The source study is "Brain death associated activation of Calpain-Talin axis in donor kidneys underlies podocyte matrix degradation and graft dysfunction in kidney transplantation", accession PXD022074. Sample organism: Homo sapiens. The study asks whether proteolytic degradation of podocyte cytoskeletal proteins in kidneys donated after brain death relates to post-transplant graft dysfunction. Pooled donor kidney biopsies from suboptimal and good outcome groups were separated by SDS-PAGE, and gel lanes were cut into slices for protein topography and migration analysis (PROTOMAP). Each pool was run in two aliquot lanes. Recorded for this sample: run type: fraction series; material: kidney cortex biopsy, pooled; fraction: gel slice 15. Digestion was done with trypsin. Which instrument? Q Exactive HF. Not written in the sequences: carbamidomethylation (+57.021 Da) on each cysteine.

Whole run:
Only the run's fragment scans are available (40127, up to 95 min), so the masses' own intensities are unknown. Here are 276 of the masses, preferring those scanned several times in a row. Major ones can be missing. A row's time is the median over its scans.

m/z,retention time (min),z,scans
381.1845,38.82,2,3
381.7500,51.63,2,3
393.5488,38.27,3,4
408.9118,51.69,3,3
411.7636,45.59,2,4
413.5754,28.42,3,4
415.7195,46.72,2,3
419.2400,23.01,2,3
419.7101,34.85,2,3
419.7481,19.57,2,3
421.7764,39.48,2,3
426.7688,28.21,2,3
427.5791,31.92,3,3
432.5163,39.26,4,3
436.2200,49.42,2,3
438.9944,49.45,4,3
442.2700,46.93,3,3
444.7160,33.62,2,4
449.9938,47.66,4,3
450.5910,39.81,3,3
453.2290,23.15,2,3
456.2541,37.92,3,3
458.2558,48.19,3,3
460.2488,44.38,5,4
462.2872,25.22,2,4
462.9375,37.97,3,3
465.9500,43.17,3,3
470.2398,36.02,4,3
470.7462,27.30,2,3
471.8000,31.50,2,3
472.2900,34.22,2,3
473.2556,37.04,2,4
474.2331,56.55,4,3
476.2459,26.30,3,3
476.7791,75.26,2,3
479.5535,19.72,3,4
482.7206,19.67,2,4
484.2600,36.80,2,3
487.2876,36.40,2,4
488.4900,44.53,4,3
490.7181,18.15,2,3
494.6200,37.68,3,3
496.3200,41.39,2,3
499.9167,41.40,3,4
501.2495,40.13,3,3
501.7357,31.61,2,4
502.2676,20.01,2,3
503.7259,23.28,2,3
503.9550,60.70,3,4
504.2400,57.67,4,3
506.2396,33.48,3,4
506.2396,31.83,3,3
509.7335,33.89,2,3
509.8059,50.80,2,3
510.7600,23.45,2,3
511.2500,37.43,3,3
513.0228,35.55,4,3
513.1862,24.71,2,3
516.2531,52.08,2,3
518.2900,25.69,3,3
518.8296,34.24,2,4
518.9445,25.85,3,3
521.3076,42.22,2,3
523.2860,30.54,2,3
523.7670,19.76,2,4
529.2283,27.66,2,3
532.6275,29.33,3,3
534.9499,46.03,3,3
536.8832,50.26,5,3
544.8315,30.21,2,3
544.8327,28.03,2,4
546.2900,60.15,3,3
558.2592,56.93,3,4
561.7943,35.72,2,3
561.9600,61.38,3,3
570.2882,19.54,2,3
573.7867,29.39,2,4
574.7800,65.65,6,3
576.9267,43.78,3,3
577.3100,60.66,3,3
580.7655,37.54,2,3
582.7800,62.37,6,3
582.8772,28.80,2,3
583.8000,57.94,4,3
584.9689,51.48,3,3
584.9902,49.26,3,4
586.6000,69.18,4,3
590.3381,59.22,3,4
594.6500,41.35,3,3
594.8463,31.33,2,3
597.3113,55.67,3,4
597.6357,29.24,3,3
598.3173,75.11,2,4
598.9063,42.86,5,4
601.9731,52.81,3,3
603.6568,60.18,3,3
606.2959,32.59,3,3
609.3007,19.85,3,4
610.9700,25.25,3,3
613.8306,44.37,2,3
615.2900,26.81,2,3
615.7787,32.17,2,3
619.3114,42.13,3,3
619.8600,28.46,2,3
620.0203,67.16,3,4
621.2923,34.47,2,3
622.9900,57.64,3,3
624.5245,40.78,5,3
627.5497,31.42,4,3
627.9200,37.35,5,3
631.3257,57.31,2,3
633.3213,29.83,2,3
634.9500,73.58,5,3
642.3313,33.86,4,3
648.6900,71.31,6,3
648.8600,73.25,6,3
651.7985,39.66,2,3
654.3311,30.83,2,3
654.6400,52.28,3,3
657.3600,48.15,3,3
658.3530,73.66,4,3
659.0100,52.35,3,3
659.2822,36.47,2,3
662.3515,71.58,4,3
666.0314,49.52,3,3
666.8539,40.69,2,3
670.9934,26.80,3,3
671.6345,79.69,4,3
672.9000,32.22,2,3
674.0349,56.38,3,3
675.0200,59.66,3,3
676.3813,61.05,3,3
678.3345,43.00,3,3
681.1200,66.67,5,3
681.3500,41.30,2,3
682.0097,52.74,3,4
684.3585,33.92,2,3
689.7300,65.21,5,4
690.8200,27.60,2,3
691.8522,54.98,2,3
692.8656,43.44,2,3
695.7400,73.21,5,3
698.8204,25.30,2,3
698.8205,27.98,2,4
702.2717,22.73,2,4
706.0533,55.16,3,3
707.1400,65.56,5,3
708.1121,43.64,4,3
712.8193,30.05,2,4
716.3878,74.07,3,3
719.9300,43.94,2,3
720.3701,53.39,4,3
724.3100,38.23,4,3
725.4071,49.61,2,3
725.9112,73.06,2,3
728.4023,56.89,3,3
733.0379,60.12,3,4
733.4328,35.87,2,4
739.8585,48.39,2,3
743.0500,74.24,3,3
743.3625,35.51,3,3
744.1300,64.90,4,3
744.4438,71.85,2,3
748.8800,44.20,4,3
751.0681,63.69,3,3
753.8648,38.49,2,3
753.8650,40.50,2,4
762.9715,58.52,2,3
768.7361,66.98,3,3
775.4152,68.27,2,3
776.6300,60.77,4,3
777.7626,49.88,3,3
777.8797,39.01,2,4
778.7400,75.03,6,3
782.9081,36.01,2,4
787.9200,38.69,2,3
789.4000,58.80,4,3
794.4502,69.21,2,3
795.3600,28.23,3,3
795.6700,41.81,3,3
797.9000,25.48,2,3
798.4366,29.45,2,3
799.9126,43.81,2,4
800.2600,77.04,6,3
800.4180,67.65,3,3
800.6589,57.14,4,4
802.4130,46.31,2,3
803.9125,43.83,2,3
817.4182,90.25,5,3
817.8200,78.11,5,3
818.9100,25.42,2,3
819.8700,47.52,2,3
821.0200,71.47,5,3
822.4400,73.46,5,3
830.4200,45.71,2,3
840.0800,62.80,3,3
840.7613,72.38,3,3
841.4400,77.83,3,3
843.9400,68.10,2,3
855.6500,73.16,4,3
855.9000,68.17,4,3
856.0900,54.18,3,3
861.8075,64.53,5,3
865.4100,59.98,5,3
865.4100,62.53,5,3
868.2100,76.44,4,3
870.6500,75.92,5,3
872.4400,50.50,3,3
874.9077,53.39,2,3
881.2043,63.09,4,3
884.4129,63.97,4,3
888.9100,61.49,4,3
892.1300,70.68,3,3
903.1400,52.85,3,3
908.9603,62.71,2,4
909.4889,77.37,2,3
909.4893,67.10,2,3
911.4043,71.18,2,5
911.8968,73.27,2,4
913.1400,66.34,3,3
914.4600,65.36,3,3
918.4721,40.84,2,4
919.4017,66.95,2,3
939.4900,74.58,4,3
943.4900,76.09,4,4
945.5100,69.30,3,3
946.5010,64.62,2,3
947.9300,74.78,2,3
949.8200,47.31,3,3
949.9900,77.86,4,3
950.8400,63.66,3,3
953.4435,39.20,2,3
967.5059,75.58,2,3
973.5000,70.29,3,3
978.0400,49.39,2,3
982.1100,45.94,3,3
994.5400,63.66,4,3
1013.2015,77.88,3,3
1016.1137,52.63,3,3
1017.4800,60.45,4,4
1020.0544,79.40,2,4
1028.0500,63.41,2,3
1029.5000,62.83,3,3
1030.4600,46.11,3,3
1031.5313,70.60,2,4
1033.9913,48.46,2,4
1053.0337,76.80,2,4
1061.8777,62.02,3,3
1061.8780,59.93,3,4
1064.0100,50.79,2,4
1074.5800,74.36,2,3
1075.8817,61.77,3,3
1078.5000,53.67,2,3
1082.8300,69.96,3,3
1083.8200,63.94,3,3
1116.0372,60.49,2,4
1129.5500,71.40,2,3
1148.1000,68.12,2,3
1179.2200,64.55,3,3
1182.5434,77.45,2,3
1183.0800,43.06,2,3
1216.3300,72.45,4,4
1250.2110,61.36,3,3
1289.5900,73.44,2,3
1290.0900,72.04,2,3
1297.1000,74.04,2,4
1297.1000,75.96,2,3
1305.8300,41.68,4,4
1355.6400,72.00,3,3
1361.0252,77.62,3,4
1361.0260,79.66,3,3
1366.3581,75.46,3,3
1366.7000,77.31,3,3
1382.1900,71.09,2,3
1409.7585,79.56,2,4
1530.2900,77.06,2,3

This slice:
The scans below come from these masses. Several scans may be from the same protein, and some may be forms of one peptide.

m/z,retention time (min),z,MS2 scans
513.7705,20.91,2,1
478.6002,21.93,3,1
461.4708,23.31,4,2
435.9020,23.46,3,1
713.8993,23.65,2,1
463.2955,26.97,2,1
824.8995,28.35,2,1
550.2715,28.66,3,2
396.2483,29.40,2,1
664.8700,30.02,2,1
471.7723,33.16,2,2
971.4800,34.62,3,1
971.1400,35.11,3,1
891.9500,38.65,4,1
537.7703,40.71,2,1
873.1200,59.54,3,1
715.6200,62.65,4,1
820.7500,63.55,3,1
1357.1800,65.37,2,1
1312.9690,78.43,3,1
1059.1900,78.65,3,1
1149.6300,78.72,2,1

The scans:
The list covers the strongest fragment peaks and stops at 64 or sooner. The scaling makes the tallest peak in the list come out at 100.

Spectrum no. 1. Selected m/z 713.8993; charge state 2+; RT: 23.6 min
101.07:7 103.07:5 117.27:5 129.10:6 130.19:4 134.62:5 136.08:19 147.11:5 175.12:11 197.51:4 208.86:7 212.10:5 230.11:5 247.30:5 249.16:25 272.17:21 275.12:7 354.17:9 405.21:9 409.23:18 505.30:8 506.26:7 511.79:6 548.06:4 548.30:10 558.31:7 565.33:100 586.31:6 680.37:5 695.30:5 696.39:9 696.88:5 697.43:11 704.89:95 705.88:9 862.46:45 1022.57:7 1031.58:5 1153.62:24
Ions assigned: 175.12 = y1; 272.17 = y2; 565.33 = y4; 680.37 = y5; 511.79 = y8²⁺; 405.21 = b3; 506.26 = b4; 862.46 = b7; 548.30 = y4-NH3; 249.16 = a2; 704.89 = precursor-H2O²⁺; 212.10 = internal QT-H2O; 230.11 = internal QT; 101.07 = imm. Q; 136.08 = imm. Y
Suggested sequence: YIQTLKDHRPR
ID confidence: 99%
Source protein: Chitinase domain-containing protein 1 (CHID1, Q9BWS9)

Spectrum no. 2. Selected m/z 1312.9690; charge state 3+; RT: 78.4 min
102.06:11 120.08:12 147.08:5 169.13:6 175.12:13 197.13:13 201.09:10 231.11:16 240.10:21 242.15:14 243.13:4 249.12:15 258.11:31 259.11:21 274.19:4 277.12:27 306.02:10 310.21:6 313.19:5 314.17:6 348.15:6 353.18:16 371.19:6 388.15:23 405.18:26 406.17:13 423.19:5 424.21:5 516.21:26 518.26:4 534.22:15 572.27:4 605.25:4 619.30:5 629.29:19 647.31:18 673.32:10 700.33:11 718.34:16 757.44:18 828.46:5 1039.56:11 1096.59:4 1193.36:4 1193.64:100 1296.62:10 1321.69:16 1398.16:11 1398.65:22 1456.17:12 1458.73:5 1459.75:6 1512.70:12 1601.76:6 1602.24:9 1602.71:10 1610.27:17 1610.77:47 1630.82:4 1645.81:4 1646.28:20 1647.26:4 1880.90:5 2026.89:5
Ions assigned: 175.12 = y1; 274.19 = y2; 757.44 = y6; 828.46 = y7; 1039.56 = y9; 1096.59 = y10; 1193.64 = y11; 1321.69 = y12; 1630.82 = y15; 1880.90 = y17; 1398.16 = y25²⁺; 1610.27 = y29²⁺; 1645.81 = y30²⁺; 277.12 = b2; 406.17 = b3; 534.22 = b4; 647.31 = b5; 718.34 = b6; 1601.76 = y29-NH3²⁺; 259.11 = b2-H2O; 388.15 = b3-H2O; 516.21 = b4-H2O; 629.29 = b5-H2O; 700.33 = b6-H2O; 102.06 = a1; 249.12 = a2; 619.30 = a5; 169.13 = internal PV-CO; 197.13 = internal PV; 240.10 = internal EQ-H2O; 242.15 = internal QL; 258.11 = internal EQ; 310.21 = internal PVL; 313.19 = internal QLA; 353.18 = internal EQL-H2O; 371.19 = internal EQL; 405.18 = internal FEQ; 423.19 = internal YSTA; 518.26 = internal FEQL; 120.08 = imm. F; 1398.65 = y25²⁺ 13C; 1610.77 = y29²⁺ 13C
Suggested sequence: EFEQLAPVLDGFSLMTYDYSTAHQPGPNAPLSWVR
ID confidence: 90%
Source protein: Chitinase domain-containing protein 1 (CHID1, Q9BWS9)

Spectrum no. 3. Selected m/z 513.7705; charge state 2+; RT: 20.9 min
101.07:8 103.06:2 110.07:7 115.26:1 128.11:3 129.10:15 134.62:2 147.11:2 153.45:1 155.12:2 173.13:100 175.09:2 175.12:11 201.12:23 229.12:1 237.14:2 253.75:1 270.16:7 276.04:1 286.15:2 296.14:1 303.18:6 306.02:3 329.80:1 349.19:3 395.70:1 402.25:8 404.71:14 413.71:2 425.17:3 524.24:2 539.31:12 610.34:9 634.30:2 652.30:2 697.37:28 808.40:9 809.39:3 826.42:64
Ions assigned: 175.12 = y1; 303.18 = y2; 402.25 = y3; 539.31 = y4; 270.16 = y4²⁺; 610.34 = y5; 697.37 = y6; 349.19 = y6²⁺; 826.42 = y7; 413.71 = y7²⁺; 201.12 = b2; 286.15 = y2-NH3; 808.40 = y7-H2O; 809.39 = y7-NH3; 404.71 = y7-H2O²⁺; 173.13 = a2; 229.12 = internal VE; 296.14 = internal SAH; 101.07 = imm. Q; 110.07 = imm. H
Suggested sequence: TVESAHVQR
ID confidence: 99%
Source protein: Aromatic-L-amino-acid decarboxylase (DDC, P20711)

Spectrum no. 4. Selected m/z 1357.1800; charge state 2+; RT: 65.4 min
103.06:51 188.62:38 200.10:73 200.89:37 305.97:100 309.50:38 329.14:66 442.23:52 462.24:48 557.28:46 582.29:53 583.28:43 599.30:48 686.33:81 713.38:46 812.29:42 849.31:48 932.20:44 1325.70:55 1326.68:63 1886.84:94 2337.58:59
Ions assigned: 462.24 = y4; 599.30 = y5; 686.33 = y6; 1325.70 = y12; 200.10 = b2; 329.14 = b3; 442.23 = b4; 713.38 = b7; 582.29 = b6-H2O; 583.28 = b6-NH3
Suggested sequence: AQELSALLGCEVDADQVILSHSPMK picked at isotope +2
ID confidence: 75%
Next best: AQELSALLGCEVDADQ(deam)VILSHSPMK picked at isotope +1 [15%]
Source protein: Haloacid dehalogenase-like hydrolase domain-containing 5 (HDHD5, Q9BXW7)

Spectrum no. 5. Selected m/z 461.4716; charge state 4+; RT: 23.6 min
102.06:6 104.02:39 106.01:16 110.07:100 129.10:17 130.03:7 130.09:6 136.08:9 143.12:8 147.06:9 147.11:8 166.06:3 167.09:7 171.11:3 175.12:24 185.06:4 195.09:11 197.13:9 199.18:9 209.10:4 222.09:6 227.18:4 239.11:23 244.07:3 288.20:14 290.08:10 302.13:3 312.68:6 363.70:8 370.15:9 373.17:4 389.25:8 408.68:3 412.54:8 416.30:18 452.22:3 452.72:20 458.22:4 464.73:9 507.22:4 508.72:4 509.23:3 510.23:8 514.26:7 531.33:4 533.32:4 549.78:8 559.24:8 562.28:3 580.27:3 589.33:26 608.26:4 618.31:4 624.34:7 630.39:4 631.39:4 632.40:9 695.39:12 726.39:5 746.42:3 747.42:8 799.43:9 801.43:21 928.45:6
Ions assigned: 147.11 = y1; 171.11 = y3²⁺; 726.39 = y6; 363.70 = y6²⁺; 928.45 = y8; 464.73 = y8²⁺; 129.10 = y1-H2O; 130.09 = y1-NH3; 102.06 = imm. E
Suggested sequence: AAQSNENLSDSQQEPPK
ID confidence: 80%
Source protein: YLP motif-containing protein 1 (YLPM1, P49750), if the peptide is right

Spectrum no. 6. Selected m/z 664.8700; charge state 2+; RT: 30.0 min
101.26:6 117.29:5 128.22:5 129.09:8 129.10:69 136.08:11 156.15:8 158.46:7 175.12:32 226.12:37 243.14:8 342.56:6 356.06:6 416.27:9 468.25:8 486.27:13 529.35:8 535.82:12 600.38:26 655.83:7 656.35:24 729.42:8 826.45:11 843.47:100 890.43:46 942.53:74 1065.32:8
Ions assigned: 175.12 = y1; 416.27 = y3; 529.35 = y4; 600.38 = y5; 729.42 = y6; 843.47 = y7; 942.53 = y8; 535.82 = y9²⁺; 486.27 = b5; 826.45 = y7-NH3; 468.25 = b5-H2O; 656.35 = precursor-NH3²⁺; 243.14 = internal NK
Suggested sequence: GSNKVNEALLQR
ID confidence: 99%
Source protein: Aromatic-L-amino-acid decarboxylase (DDC, P20711)

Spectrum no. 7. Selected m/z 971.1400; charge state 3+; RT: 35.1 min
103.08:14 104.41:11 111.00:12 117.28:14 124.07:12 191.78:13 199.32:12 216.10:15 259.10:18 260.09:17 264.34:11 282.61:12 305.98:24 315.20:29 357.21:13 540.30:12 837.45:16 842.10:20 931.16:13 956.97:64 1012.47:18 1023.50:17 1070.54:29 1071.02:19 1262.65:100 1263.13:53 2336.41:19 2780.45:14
Ions assigned: 315.20 = y3; 837.45 = y8; 1023.50 = y10; 956.97 = y18²⁺; 1070.54 = y20²⁺; 1262.65 = y24²⁺; 260.09 = b3; 216.10 = internal SQ
Suggested sequence: GDSQPSTVVQPLSHPSRN(deam)GEPEAPQPAK
ID confidence: 85%
Source protein: Isoform B of Annexin A13 (ANXA13, P27216-2)

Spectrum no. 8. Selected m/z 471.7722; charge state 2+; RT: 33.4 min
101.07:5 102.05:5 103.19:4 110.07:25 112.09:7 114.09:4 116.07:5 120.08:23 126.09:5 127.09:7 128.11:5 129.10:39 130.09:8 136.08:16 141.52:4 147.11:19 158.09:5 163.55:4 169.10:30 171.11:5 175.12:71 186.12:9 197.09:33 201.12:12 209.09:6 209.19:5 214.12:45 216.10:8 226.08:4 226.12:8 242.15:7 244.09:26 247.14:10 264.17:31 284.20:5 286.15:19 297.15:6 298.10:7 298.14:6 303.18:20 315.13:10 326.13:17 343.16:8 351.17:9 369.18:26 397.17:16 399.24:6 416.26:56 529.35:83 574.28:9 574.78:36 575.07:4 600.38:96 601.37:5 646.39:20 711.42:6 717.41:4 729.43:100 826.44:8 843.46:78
Compared with scan 6, this peptide measures about 386.20 Da lighter. Shared peaks include that scan's y1, y3, y4, y5, y6 and y7.
Ions assigned: 175.12 = y1; 303.18 = y2; 416.26 = y3; 529.35 = y4; 600.38 = y5; 729.43 = y6; 843.46 = y7; 214.12 = b2; 343.16 = b3; 158.09 = y1-NH3; 286.15 = y2-NH3; 399.24 = y3-NH3; 711.42 = y6-H2O; 826.44 = y7-NH3; 197.09 = b2-NH3; 326.13 = b3-NH3; 397.17 = b4-NH3; 186.12 = a2; 216.10 = internal NE-CO; 226.08 = internal NE-H2O; 242.15 = internal LQ; 244.09 = internal NE; 315.13 = internal NEA; 101.07 = imm. Q; 102.05 = imm. E; 112.09 = imm. R-NH3
Suggested sequence: VNEALLQR
ID confidence: 99%
Source protein: Aromatic-L-amino-acid decarboxylase (DDC, P20711)

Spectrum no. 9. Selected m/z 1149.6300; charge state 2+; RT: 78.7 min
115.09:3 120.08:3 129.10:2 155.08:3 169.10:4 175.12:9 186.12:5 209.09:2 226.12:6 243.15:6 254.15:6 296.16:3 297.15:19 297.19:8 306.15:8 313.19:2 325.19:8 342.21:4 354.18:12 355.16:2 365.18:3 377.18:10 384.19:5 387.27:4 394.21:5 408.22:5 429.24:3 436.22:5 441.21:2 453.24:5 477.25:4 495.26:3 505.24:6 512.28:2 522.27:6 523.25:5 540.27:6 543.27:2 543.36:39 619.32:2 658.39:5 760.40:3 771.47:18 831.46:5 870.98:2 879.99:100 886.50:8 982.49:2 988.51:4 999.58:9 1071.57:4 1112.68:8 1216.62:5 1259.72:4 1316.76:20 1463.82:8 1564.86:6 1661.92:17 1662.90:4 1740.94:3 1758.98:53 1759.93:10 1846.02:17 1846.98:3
Ions assigned: 175.12 = y1; 387.27 = y3; 543.36 = y5; 658.39 = y6; 771.47 = y7; 886.50 = y8; 999.58 = y9; 1112.68 = y10; 1316.76 = y12; 1463.82 = y13; 1564.86 = y14; 1661.92 = y15; 831.46 = y15²⁺; 1758.98 = y16; 879.99 = y16²⁺; 1846.02 = y17; 1071.57 = y20²⁺; 254.15 = b3; 325.19 = b4; 453.24 = b5; 540.27 = b6; 982.49 = b10; 870.98 = y16-H2O²⁺; 436.22 = b5-NH3; 522.27 = b6-H2O; 523.25 = b6-NH3; 619.32 = b7-H2O; 129.10 = a2; 297.19 = a4; 512.28 = a6; 155.08 = internal GP; 169.10 = internal PA; 226.12 = internal GPA; 296.16 = internal PPT; 297.15 = internal PAQ; 306.15 = internal TFG; 354.18 = internal GPAQ; 384.19 = internal PAQS; 120.08 = imm. F
Suggested sequence: VGPAQSPPTFGFLLDIDGVLVR
ID confidence: 99%
Source protein: Haloacid dehalogenase-like hydrolase domain-containing 5 (HDHD5, Q9BXW7)

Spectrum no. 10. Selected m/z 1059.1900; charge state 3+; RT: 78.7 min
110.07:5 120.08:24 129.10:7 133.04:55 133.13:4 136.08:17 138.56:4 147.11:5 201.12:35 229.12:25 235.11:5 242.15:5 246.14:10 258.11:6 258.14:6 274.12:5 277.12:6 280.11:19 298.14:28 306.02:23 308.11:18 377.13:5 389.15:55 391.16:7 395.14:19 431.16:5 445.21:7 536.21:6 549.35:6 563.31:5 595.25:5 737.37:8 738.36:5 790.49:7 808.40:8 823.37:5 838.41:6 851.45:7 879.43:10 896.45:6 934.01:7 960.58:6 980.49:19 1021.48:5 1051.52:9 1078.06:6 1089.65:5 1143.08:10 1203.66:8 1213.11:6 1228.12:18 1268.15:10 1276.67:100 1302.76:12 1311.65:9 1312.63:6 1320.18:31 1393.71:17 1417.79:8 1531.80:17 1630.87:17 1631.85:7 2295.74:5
Ions assigned: 147.11 = y1; 549.35 = y4; 790.49 = y6; 960.58 = y8; 1089.65 = y9; 1203.66 = y10; 1302.76 = y11; 1417.79 = y12; 1531.80 = y13; 1630.87 = y14; 934.01 = y16²⁺; 1143.08 = y20²⁺; 1228.12 = y22²⁺; 1276.67 = y23²⁺; 1320.18 = y24²⁺; 1393.71 = y25²⁺; 229.12 = b2; 389.15 = b3; 536.21 = b4; 129.10 = y1-H2O; 1268.15 = y23-NH3²⁺; 1311.65 = y24-NH3²⁺; 201.12 = a2; 235.11 = internal FS; 242.15 = internal QL; 274.12 = internal LC; 280.11 = internal CF-CO; 308.11 = internal CF; 377.13 = internal CFS-H2O; 395.14 = internal CFS; 445.21 = internal LMEA; 110.07 = imm. H; 120.08 = imm. F; 133.04 = imm. C(cam)
Suggested sequence: DLCFSPGLMEASHVVNDVNEAVQLVFRK picked at isotope +1
ID confidence: 99%
Source protein: Haloacid dehalogenase-like hydrolase domain-containing 5 (HDHD5, Q9BXW7)

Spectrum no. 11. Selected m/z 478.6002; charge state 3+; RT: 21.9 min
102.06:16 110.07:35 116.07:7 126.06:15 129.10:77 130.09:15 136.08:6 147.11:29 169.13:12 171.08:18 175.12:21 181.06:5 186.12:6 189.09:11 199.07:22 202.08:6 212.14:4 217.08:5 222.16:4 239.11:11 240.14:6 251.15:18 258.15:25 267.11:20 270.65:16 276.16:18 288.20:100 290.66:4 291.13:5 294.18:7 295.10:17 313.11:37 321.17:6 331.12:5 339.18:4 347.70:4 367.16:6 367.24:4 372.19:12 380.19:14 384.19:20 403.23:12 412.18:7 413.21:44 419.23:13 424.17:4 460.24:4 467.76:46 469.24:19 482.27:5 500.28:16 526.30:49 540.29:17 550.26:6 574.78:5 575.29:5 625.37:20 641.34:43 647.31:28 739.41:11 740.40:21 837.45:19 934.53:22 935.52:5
Ions assigned: 175.12 = y1; 288.20 = y2; 403.23 = y3; 540.29 = y4; 270.65 = y4²⁺; 641.34 = y5; 321.17 = y5²⁺; 740.40 = y6; 837.45 = y7; 419.23 = y7²⁺; 934.53 = y8; 467.76 = y8²⁺; 129.10 = b2²⁺; 500.28 = b4; 347.70 = b6²⁺; 367.24 = b3-H2O; 482.27 = b4-H2O; 290.66 = b5-NH3²⁺; 339.18 = b6-NH3²⁺; 239.11 = internal TH; 294.18 = internal PPV; 372.19 = internal KQD; 469.24 = internal KQDP; 550.26 = internal PVTHD; 647.31 = internal PPVTHD; 110.07 = imm. H
Suggested sequence: KKQDPPVTHDLR
ID confidence: 99%
Source protein: DnaJ homolog subfamily B member 1 (DNAJB1, P25685)
Probably co-isolated: ESNVLHEK (2+), giving 147.11 = y1; 217.08 = b2; 276.16 = y2; 331.12 = b3; 413.21 = y3; 526.30 = y4; 625.37 = y5; 739.41 = y6

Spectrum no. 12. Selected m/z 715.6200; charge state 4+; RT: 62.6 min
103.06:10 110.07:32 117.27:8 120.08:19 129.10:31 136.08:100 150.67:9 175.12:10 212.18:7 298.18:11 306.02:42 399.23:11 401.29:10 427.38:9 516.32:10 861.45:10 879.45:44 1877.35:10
Ions assigned: 175.12 = y1; 401.29 = y3; 516.32 = y4; 879.45 = y7; 399.23 = b3; 861.45 = b7; 136.08 = imm. Y
Suggested sequence: ELRYEGLMGKPSILTYQYAEDLIR picked at isotope +1
ID confidence: 65%
Next best: ELRYEGLMGKPSILTYQ(deam)YAEDLIR [20%]
Source protein: Haloacid dehalogenase-like hydrolase domain-containing 5 (HDHD5, Q9BXW7)

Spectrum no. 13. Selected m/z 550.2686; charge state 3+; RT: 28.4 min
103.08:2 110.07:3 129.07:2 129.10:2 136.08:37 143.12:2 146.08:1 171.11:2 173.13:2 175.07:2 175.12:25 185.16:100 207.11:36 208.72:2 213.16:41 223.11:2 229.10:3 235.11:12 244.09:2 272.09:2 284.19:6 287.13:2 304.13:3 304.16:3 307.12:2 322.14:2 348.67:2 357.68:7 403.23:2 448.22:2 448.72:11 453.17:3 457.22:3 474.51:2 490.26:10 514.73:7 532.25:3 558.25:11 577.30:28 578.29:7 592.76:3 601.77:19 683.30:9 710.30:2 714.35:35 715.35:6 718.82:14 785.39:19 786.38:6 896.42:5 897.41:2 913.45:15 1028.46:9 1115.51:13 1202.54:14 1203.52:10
Ions assigned: 175.12 = y1; 304.16 = y2; 403.23 = y3; 490.26 = y4; 577.30 = y5; 714.35 = y6; 357.68 = y6²⁺; 785.39 = y7; 913.45 = y8; 457.22 = y8²⁺; 1028.46 = y9; 514.73 = y9²⁺; 1115.51 = y10; 558.25 = y10²⁺; 1202.54 = y11; 601.77 = y11²⁺; 683.30 = y12²⁺; 718.82 = y13²⁺; 213.16 = b2; 284.19 = b3; 287.13 = y2-NH3; 348.67 = y6-H2O²⁺; 896.42 = y8-NH3; 448.22 = y8-H2O²⁺; 448.72 = y8-NH3²⁺; 592.76 = y11-H2O²⁺; 710.30 = y13-NH3²⁺; 185.16 = a2; 143.12 = internal VA-CO; 171.11 = internal VA; 175.07 = internal SS; 207.11 = internal AY-CO; 235.11 = internal AY; 244.09 = internal DQ; 304.13 = internal AYS-H2O; 322.14 = internal AYS; 110.07 = imm. H; 136.08 = imm. Y
Suggested sequence: LVAYSSDQAHSSVER
ID confidence: 99%
Source protein: Aromatic-L-amino-acid decarboxylase (DDC, P20711)

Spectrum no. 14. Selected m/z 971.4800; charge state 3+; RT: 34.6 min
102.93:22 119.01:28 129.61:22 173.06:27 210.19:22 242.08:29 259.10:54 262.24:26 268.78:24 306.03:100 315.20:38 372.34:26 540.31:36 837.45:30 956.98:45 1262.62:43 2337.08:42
Ions assigned: 315.20 = y3; 540.31 = y5; 837.45 = y8; 956.98 = y18²⁺; 1262.62 = y24²⁺; 173.06 = b2; 242.08 = b3-H2O
Suggested sequence: GDSQPSTVVQPLSHPSRN(deam)GEPEAPQPAK picked at isotope +1
ID confidence: 60%
Source protein: Isoform B of Annexin A13 (ANXA13, P27216-2), if the peptide is right

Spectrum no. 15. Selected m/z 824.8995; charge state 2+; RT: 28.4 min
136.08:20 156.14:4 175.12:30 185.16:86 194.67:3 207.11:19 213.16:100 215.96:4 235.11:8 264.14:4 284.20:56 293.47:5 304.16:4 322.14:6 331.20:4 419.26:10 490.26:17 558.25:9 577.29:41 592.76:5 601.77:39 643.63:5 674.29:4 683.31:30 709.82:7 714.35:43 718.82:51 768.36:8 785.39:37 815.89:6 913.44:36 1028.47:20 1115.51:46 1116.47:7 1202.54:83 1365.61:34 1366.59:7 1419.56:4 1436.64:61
Same neutral mass as scan 13, in a different charge state and at about the same time. Recurring here: scan 13's y8, y9, y10, y10²⁺, y11, y11²⁺, y12²⁺ and y13²⁺.
Ions assigned: 175.12 = y1; 304.16 = y2; 490.26 = y4; 577.29 = y5; 714.35 = y6; 785.39 = y7; 913.44 = y8; 1028.47 = y9; 1115.51 = y10; 558.25 = y10²⁺; 1202.54 = y11; 601.77 = y11²⁺; 1365.61 = y12; 683.31 = y12²⁺; 1436.64 = y13; 718.82 = y13²⁺; 768.36 = y14²⁺; 213.16 = b2; 284.20 = b3; 592.76 = y11-H2O²⁺; 674.29 = y12-H2O²⁺; 709.82 = y13-H2O²⁺; 185.16 = a2; 815.89 = precursor-H2O²⁺; 207.11 = internal AY-CO; 235.11 = internal AY; 322.14 = internal AYS; 136.08 = imm. Y
Suggested sequence: LVAYSSDQAHSSVER
ID confidence: 99%
Source protein: Aromatic-L-amino-acid decarboxylase (DDC, P20711)

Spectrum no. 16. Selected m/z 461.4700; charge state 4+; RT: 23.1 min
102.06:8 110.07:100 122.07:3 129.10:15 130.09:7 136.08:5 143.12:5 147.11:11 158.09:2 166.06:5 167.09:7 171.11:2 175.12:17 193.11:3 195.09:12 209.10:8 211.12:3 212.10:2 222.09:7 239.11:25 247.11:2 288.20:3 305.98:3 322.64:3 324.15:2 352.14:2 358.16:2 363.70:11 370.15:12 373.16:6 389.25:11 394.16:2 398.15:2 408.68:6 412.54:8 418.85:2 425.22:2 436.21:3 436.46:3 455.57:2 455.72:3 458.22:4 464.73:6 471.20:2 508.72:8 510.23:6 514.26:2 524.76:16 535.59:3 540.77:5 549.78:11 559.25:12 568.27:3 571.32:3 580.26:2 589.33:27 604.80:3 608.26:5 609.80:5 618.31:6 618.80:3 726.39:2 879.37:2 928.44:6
Ions assigned: 147.11 = y1; 171.11 = y3²⁺; 363.70 = y6²⁺; 928.44 = y8; 464.73 = y8²⁺; 129.10 = y1-H2O; 130.09 = y1-NH3; 455.72 = y8-H2O²⁺; 102.06 = imm. E
Suggested sequence: AAQSNENLSDSQQEPPK
ID confidence: 90%
Source protein: YLP motif-containing protein 1 (YLPM1, P49750)

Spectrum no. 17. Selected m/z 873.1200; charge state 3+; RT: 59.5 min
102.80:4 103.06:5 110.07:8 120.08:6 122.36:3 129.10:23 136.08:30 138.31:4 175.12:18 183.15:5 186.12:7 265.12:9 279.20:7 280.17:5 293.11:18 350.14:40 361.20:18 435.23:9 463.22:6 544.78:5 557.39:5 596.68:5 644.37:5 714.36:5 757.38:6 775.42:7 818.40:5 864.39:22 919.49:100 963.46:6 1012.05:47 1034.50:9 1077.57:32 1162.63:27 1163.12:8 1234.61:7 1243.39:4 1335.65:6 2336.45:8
Ions assigned: 175.12 = y1; 557.39 = y4; 279.20 = y4²⁺; 714.36 = y11²⁺; 919.49 = y15²⁺; 1012.05 = y17²⁺; 1077.57 = y18²⁺; 1162.63 = y20²⁺; 775.42 = y20³⁺; 293.11 = b2; 350.14 = b3; 463.22 = b4; 963.46 = b9; 265.12 = a2; 435.23 = a4; 186.12 = internal GK; 136.08 = imm. Y
Suggested sequence: YEGLMGKPSILTYQYAEDLIRR picked at isotope +1
ID confidence: 90%
Source protein: Haloacid dehalogenase-like hydrolase domain-containing 5 (HDHD5, Q9BXW7)

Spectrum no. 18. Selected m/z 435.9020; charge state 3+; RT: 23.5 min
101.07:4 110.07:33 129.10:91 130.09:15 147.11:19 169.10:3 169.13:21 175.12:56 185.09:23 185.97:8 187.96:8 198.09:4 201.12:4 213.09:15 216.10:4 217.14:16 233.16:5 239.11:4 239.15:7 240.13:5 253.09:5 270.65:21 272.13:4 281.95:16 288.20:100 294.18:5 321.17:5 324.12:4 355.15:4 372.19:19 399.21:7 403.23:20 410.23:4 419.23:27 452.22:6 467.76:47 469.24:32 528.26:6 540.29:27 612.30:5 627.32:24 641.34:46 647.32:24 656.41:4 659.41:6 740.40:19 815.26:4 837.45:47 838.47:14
Compared with scan 11, this peptide measures about 128.09 Da lighter. Recurring here: that scan's y4, y4²⁺, y5, y5²⁺, y6, y7, y7²⁺ and y8²⁺. Shifted by that mass: scan 11's b4 to 372.19 (b3 here).
Ions assigned: 175.12 = y1; 288.20 = y2; 403.23 = y3; 540.29 = y4; 270.65 = y4²⁺; 641.34 = y5; 321.17 = y5²⁺; 740.40 = y6; 837.45 = y7; 419.23 = y7²⁺; 467.76 = y8²⁺; 372.19 = b3; 469.24 = b4; 410.23 = y7-H2O²⁺; 239.15 = b2-H2O; 240.13 = b2-NH3; 355.15 = b3-NH3; 452.22 = b4-NH3; 185.09 = internal DP-CO; 201.12 = internal VT; 213.09 = internal DP; 239.11 = internal TH; 253.09 = internal HD; 294.18 = internal PPV; 647.32 = internal PPVTHD; 101.07 = imm. Q; 110.07 = imm. H
Suggested sequence: KQDPPVTHDLR
ID confidence: 99%
Source protein: DnaJ homolog subfamily B member 1 (DNAJB1, P25685)

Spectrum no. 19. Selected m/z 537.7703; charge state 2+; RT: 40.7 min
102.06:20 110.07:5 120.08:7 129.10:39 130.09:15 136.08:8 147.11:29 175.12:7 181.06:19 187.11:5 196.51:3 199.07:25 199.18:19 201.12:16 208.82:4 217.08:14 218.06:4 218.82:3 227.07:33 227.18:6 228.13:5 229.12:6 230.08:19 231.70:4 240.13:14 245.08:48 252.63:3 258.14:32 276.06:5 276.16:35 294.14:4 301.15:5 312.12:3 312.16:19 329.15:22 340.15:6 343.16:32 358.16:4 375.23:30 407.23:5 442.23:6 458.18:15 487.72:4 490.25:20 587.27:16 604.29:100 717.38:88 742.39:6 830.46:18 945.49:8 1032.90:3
Ions assigned: 147.11 = y1; 276.16 = y2; 375.23 = y3; 490.25 = y4; 604.29 = y5; 717.38 = y6; 830.46 = y7; 945.49 = y8; 245.08 = b2; 358.16 = b3; 129.10 = y1-H2O; 130.09 = y1-NH3; 258.14 = y2-H2O; 587.27 = y5-NH3; 227.07 = b2-H2O; 340.15 = b3-H2O; 102.06 = a1; 217.08 = a2; 199.18 = internal II-CO; 201.12 = internal DI-CO; 227.18 = internal II; 228.13 = internal IN; 229.12 = internal DI; 230.08 = internal ND; 329.15 = internal NDV; 343.16 = internal IND; 442.23 = internal INDV
Suggested sequence: EDIINDVEK
ID confidence: 99%
Source protein: Aromatic-L-amino-acid decarboxylase (DDC, P20711)

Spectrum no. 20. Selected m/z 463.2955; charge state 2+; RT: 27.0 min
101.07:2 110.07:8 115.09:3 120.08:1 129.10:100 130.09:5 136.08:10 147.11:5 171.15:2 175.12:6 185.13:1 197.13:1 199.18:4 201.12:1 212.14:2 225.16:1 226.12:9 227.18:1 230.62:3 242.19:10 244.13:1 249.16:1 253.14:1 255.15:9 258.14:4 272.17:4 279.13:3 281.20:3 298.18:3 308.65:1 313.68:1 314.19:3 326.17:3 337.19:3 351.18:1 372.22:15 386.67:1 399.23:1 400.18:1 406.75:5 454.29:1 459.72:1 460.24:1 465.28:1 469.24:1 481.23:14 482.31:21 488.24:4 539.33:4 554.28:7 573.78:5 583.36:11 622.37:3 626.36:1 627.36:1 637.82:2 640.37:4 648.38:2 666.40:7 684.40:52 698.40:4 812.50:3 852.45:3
Ions assigned: 175.12 = y1; 272.17 = y2; 482.31 = y4; 583.36 = y5; 684.40 = y6; 812.50 = y7; 406.75 = y7²⁺; 242.19 = b2; 255.15 = y2-NH3; 465.28 = y4-NH3; 666.40 = y6-H2O; 225.16 = b2-NH3; 454.29 = precursor-H2O²⁺
Suggested sequence: LKTTPLPR
ID confidence: 99%
Source protein: Haloacid dehalogenase-like hydrolase domain-containing 5 (HDHD5, Q9BXW7)

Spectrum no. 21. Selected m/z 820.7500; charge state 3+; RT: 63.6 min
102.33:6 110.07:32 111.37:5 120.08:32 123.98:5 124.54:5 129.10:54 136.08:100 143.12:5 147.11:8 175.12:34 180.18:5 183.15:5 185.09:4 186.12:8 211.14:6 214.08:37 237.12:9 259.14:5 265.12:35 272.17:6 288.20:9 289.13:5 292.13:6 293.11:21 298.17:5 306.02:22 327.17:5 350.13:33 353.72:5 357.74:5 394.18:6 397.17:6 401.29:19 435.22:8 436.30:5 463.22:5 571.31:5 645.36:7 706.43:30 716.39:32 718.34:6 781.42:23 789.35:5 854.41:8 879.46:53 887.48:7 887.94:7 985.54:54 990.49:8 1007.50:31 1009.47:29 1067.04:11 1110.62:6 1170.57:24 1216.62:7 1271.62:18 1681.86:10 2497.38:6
Ions assigned: 175.12 = y1; 288.20 = y2; 401.29 = y3; 645.36 = y5; 716.39 = y6; 879.46 = y7; 1007.50 = y8; 1170.57 = y9; 1271.62 = y10; 1681.86 = y14; 293.11 = b2; 350.13 = b3; 463.22 = b4; 990.49 = y8-NH3; 265.12 = a2; 435.22 = a4; 185.09 = internal PS; 186.12 = internal GK; 292.13 = internal YQ; 298.17 = internal PSI; 136.08 = imm. Y
Suggested sequence: YEGLMGKPSILTYQYAEDLIR
ID confidence: 90%
Source protein: Haloacid dehalogenase-like hydrolase domain-containing 5 (HDHD5, Q9BXW7)

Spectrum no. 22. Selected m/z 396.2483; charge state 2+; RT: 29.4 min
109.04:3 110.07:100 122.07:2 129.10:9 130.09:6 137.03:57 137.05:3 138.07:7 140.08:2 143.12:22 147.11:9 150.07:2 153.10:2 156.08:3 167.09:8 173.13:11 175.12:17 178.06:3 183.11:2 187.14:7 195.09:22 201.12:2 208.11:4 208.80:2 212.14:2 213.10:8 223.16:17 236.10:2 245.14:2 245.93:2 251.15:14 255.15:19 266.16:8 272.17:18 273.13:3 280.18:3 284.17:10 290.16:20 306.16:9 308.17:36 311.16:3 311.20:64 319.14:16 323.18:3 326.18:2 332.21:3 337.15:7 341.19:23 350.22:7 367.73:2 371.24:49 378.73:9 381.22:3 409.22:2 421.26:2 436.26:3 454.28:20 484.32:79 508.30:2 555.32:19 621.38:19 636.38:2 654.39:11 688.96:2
Ions assigned: 175.12 = y1; 272.17 = y2; 371.24 = y3; 484.32 = y4; 621.38 = y5; 311.20 = y5²⁺; 367.73 = y6²⁺; 308.17 = b3; 255.15 = y2-NH3; 153.10 = b2-H2O; 290.16 = b3-H2O; 143.12 = a2; 280.18 = a3; 223.16 = internal LH-CO; 251.15 = internal LH; 350.22 = internal HIV; 110.07 = imm. H
Suggested sequence: GLHIVPR
ID confidence: 99%
Source protein: Chitinase domain-containing protein 1 (CHID1, Q9BWS9)

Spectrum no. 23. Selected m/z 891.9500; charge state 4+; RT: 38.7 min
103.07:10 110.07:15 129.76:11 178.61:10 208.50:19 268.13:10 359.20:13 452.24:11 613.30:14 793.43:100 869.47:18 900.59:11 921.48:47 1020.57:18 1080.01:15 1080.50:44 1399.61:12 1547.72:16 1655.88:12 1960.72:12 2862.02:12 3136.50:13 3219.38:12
Ions assigned: 359.20 = y3; 793.43 = y7; 921.48 = y8; 1020.57 = y9; 1080.01 = b20²⁺; 452.24 = y8-H2O²⁺; 613.30 = internal PKGDSQ; 110.07 = imm. H
Suggested sequence: HSQSYTLSEGSQQLPKGDSQPSTVVQPLSHPSR picked at isotope +2
ID confidence: 45%
Source protein: Isoform B of Annexin A13 (ANXA13, P27216-2), if the peptide is right

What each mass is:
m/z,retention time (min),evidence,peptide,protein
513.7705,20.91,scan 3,TVESAHVQR,DDC
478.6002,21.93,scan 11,KKQDPPVTHDLR,DNAJB1
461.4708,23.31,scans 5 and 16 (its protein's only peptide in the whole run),AAQSNENLSDSQQEPPK,YLPM1 (rests on one peptide)
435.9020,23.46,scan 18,KQDPPVTHDLR,DNAJB1
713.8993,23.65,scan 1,YIQTLKDHRPR,CHID1
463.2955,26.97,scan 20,LKTTPLPR,HDHD5
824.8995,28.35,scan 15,LVAYSSDQAHSSVER,DDC
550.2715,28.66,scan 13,LVAYSSDQAHSSVER,DDC
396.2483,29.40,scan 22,GLHIVPR,CHID1
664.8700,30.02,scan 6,GSNKVNEALLQR,DDC
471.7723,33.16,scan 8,VNEALLQR,DDC
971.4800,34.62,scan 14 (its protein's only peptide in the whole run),GDSQPSTVVQPLSHPSRN(deam)GEPEAPQPAK picked at isotope +1 (uncertain),"ANXA13, if the peptide is right (rests on one peptide)"
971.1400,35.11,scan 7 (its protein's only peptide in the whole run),GDSQPSTVVQPLSHPSRN(deam)GEPEAPQPAK,ANXA13 (rests on one peptide)
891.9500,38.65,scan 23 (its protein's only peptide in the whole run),HSQSYTLSEGSQQLPKGDSQPSTVVQPLSHPSR picked at isotope +2 (only a guess),"ANXA13, if the peptide is right (rests on one peptide)"
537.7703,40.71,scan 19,EDIINDVEK,DDC
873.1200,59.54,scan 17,YEGLMGKPSILTYQYAEDLIRR picked at isotope +1,HDHD5
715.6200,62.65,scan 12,ELRYEGLMGKPSILTYQYAEDLIR picked at isotope +1 (uncertain),HDHD5
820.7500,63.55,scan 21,YEGLMGKPSILTYQYAEDLIR,HDHD5
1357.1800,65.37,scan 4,AQELSALLGCEVDADQVILSHSPMK picked at isotope +2 (uncertain),HDHD5
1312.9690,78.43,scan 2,EFEQLAPVLDGFSLMTYDYSTAHQPGPNAPLSWVR,CHID1
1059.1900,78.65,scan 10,DLCFSPGLMEASHVVNDVNEAVQLVFRK picked at isotope +1,HDHD5
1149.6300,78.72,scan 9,VGPAQSPPTFGFLLDIDGVLVR,HDHD5

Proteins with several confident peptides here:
- Scans 1, 2 and 22: 3 peptides of Chitinase domain-containing protein 1 (CHID1, Q9BWS9). These scans cover residues 143-149, 245-279 and 321-331 of its 393 residues.
- Scans 3, 6, 8, 13, 15 and 19: 5 peptides of Aromatic-L-amino-acid decarboxylase (DDC, P20711). These scans cover residues 54-62, 183-197, 415-426 and 454-462 of its 480 residues.
- Scans 4, 9, 10, 12, 17, 20 and 21: 7 peptides of Haloacid dehalogenase-like hydrolase domain-containing 5 (HDHD5, Q9BXW7). These scans cover residues 38-59, 100-124, 176-183, 270-294 and 390-417 of its 423 residues.
- Scans 11 and 18: 2 peptides of DnaJ homolog subfamily B member 1 (DNAJB1, P25685). These scans cover residues 158-169 of its 340 residues.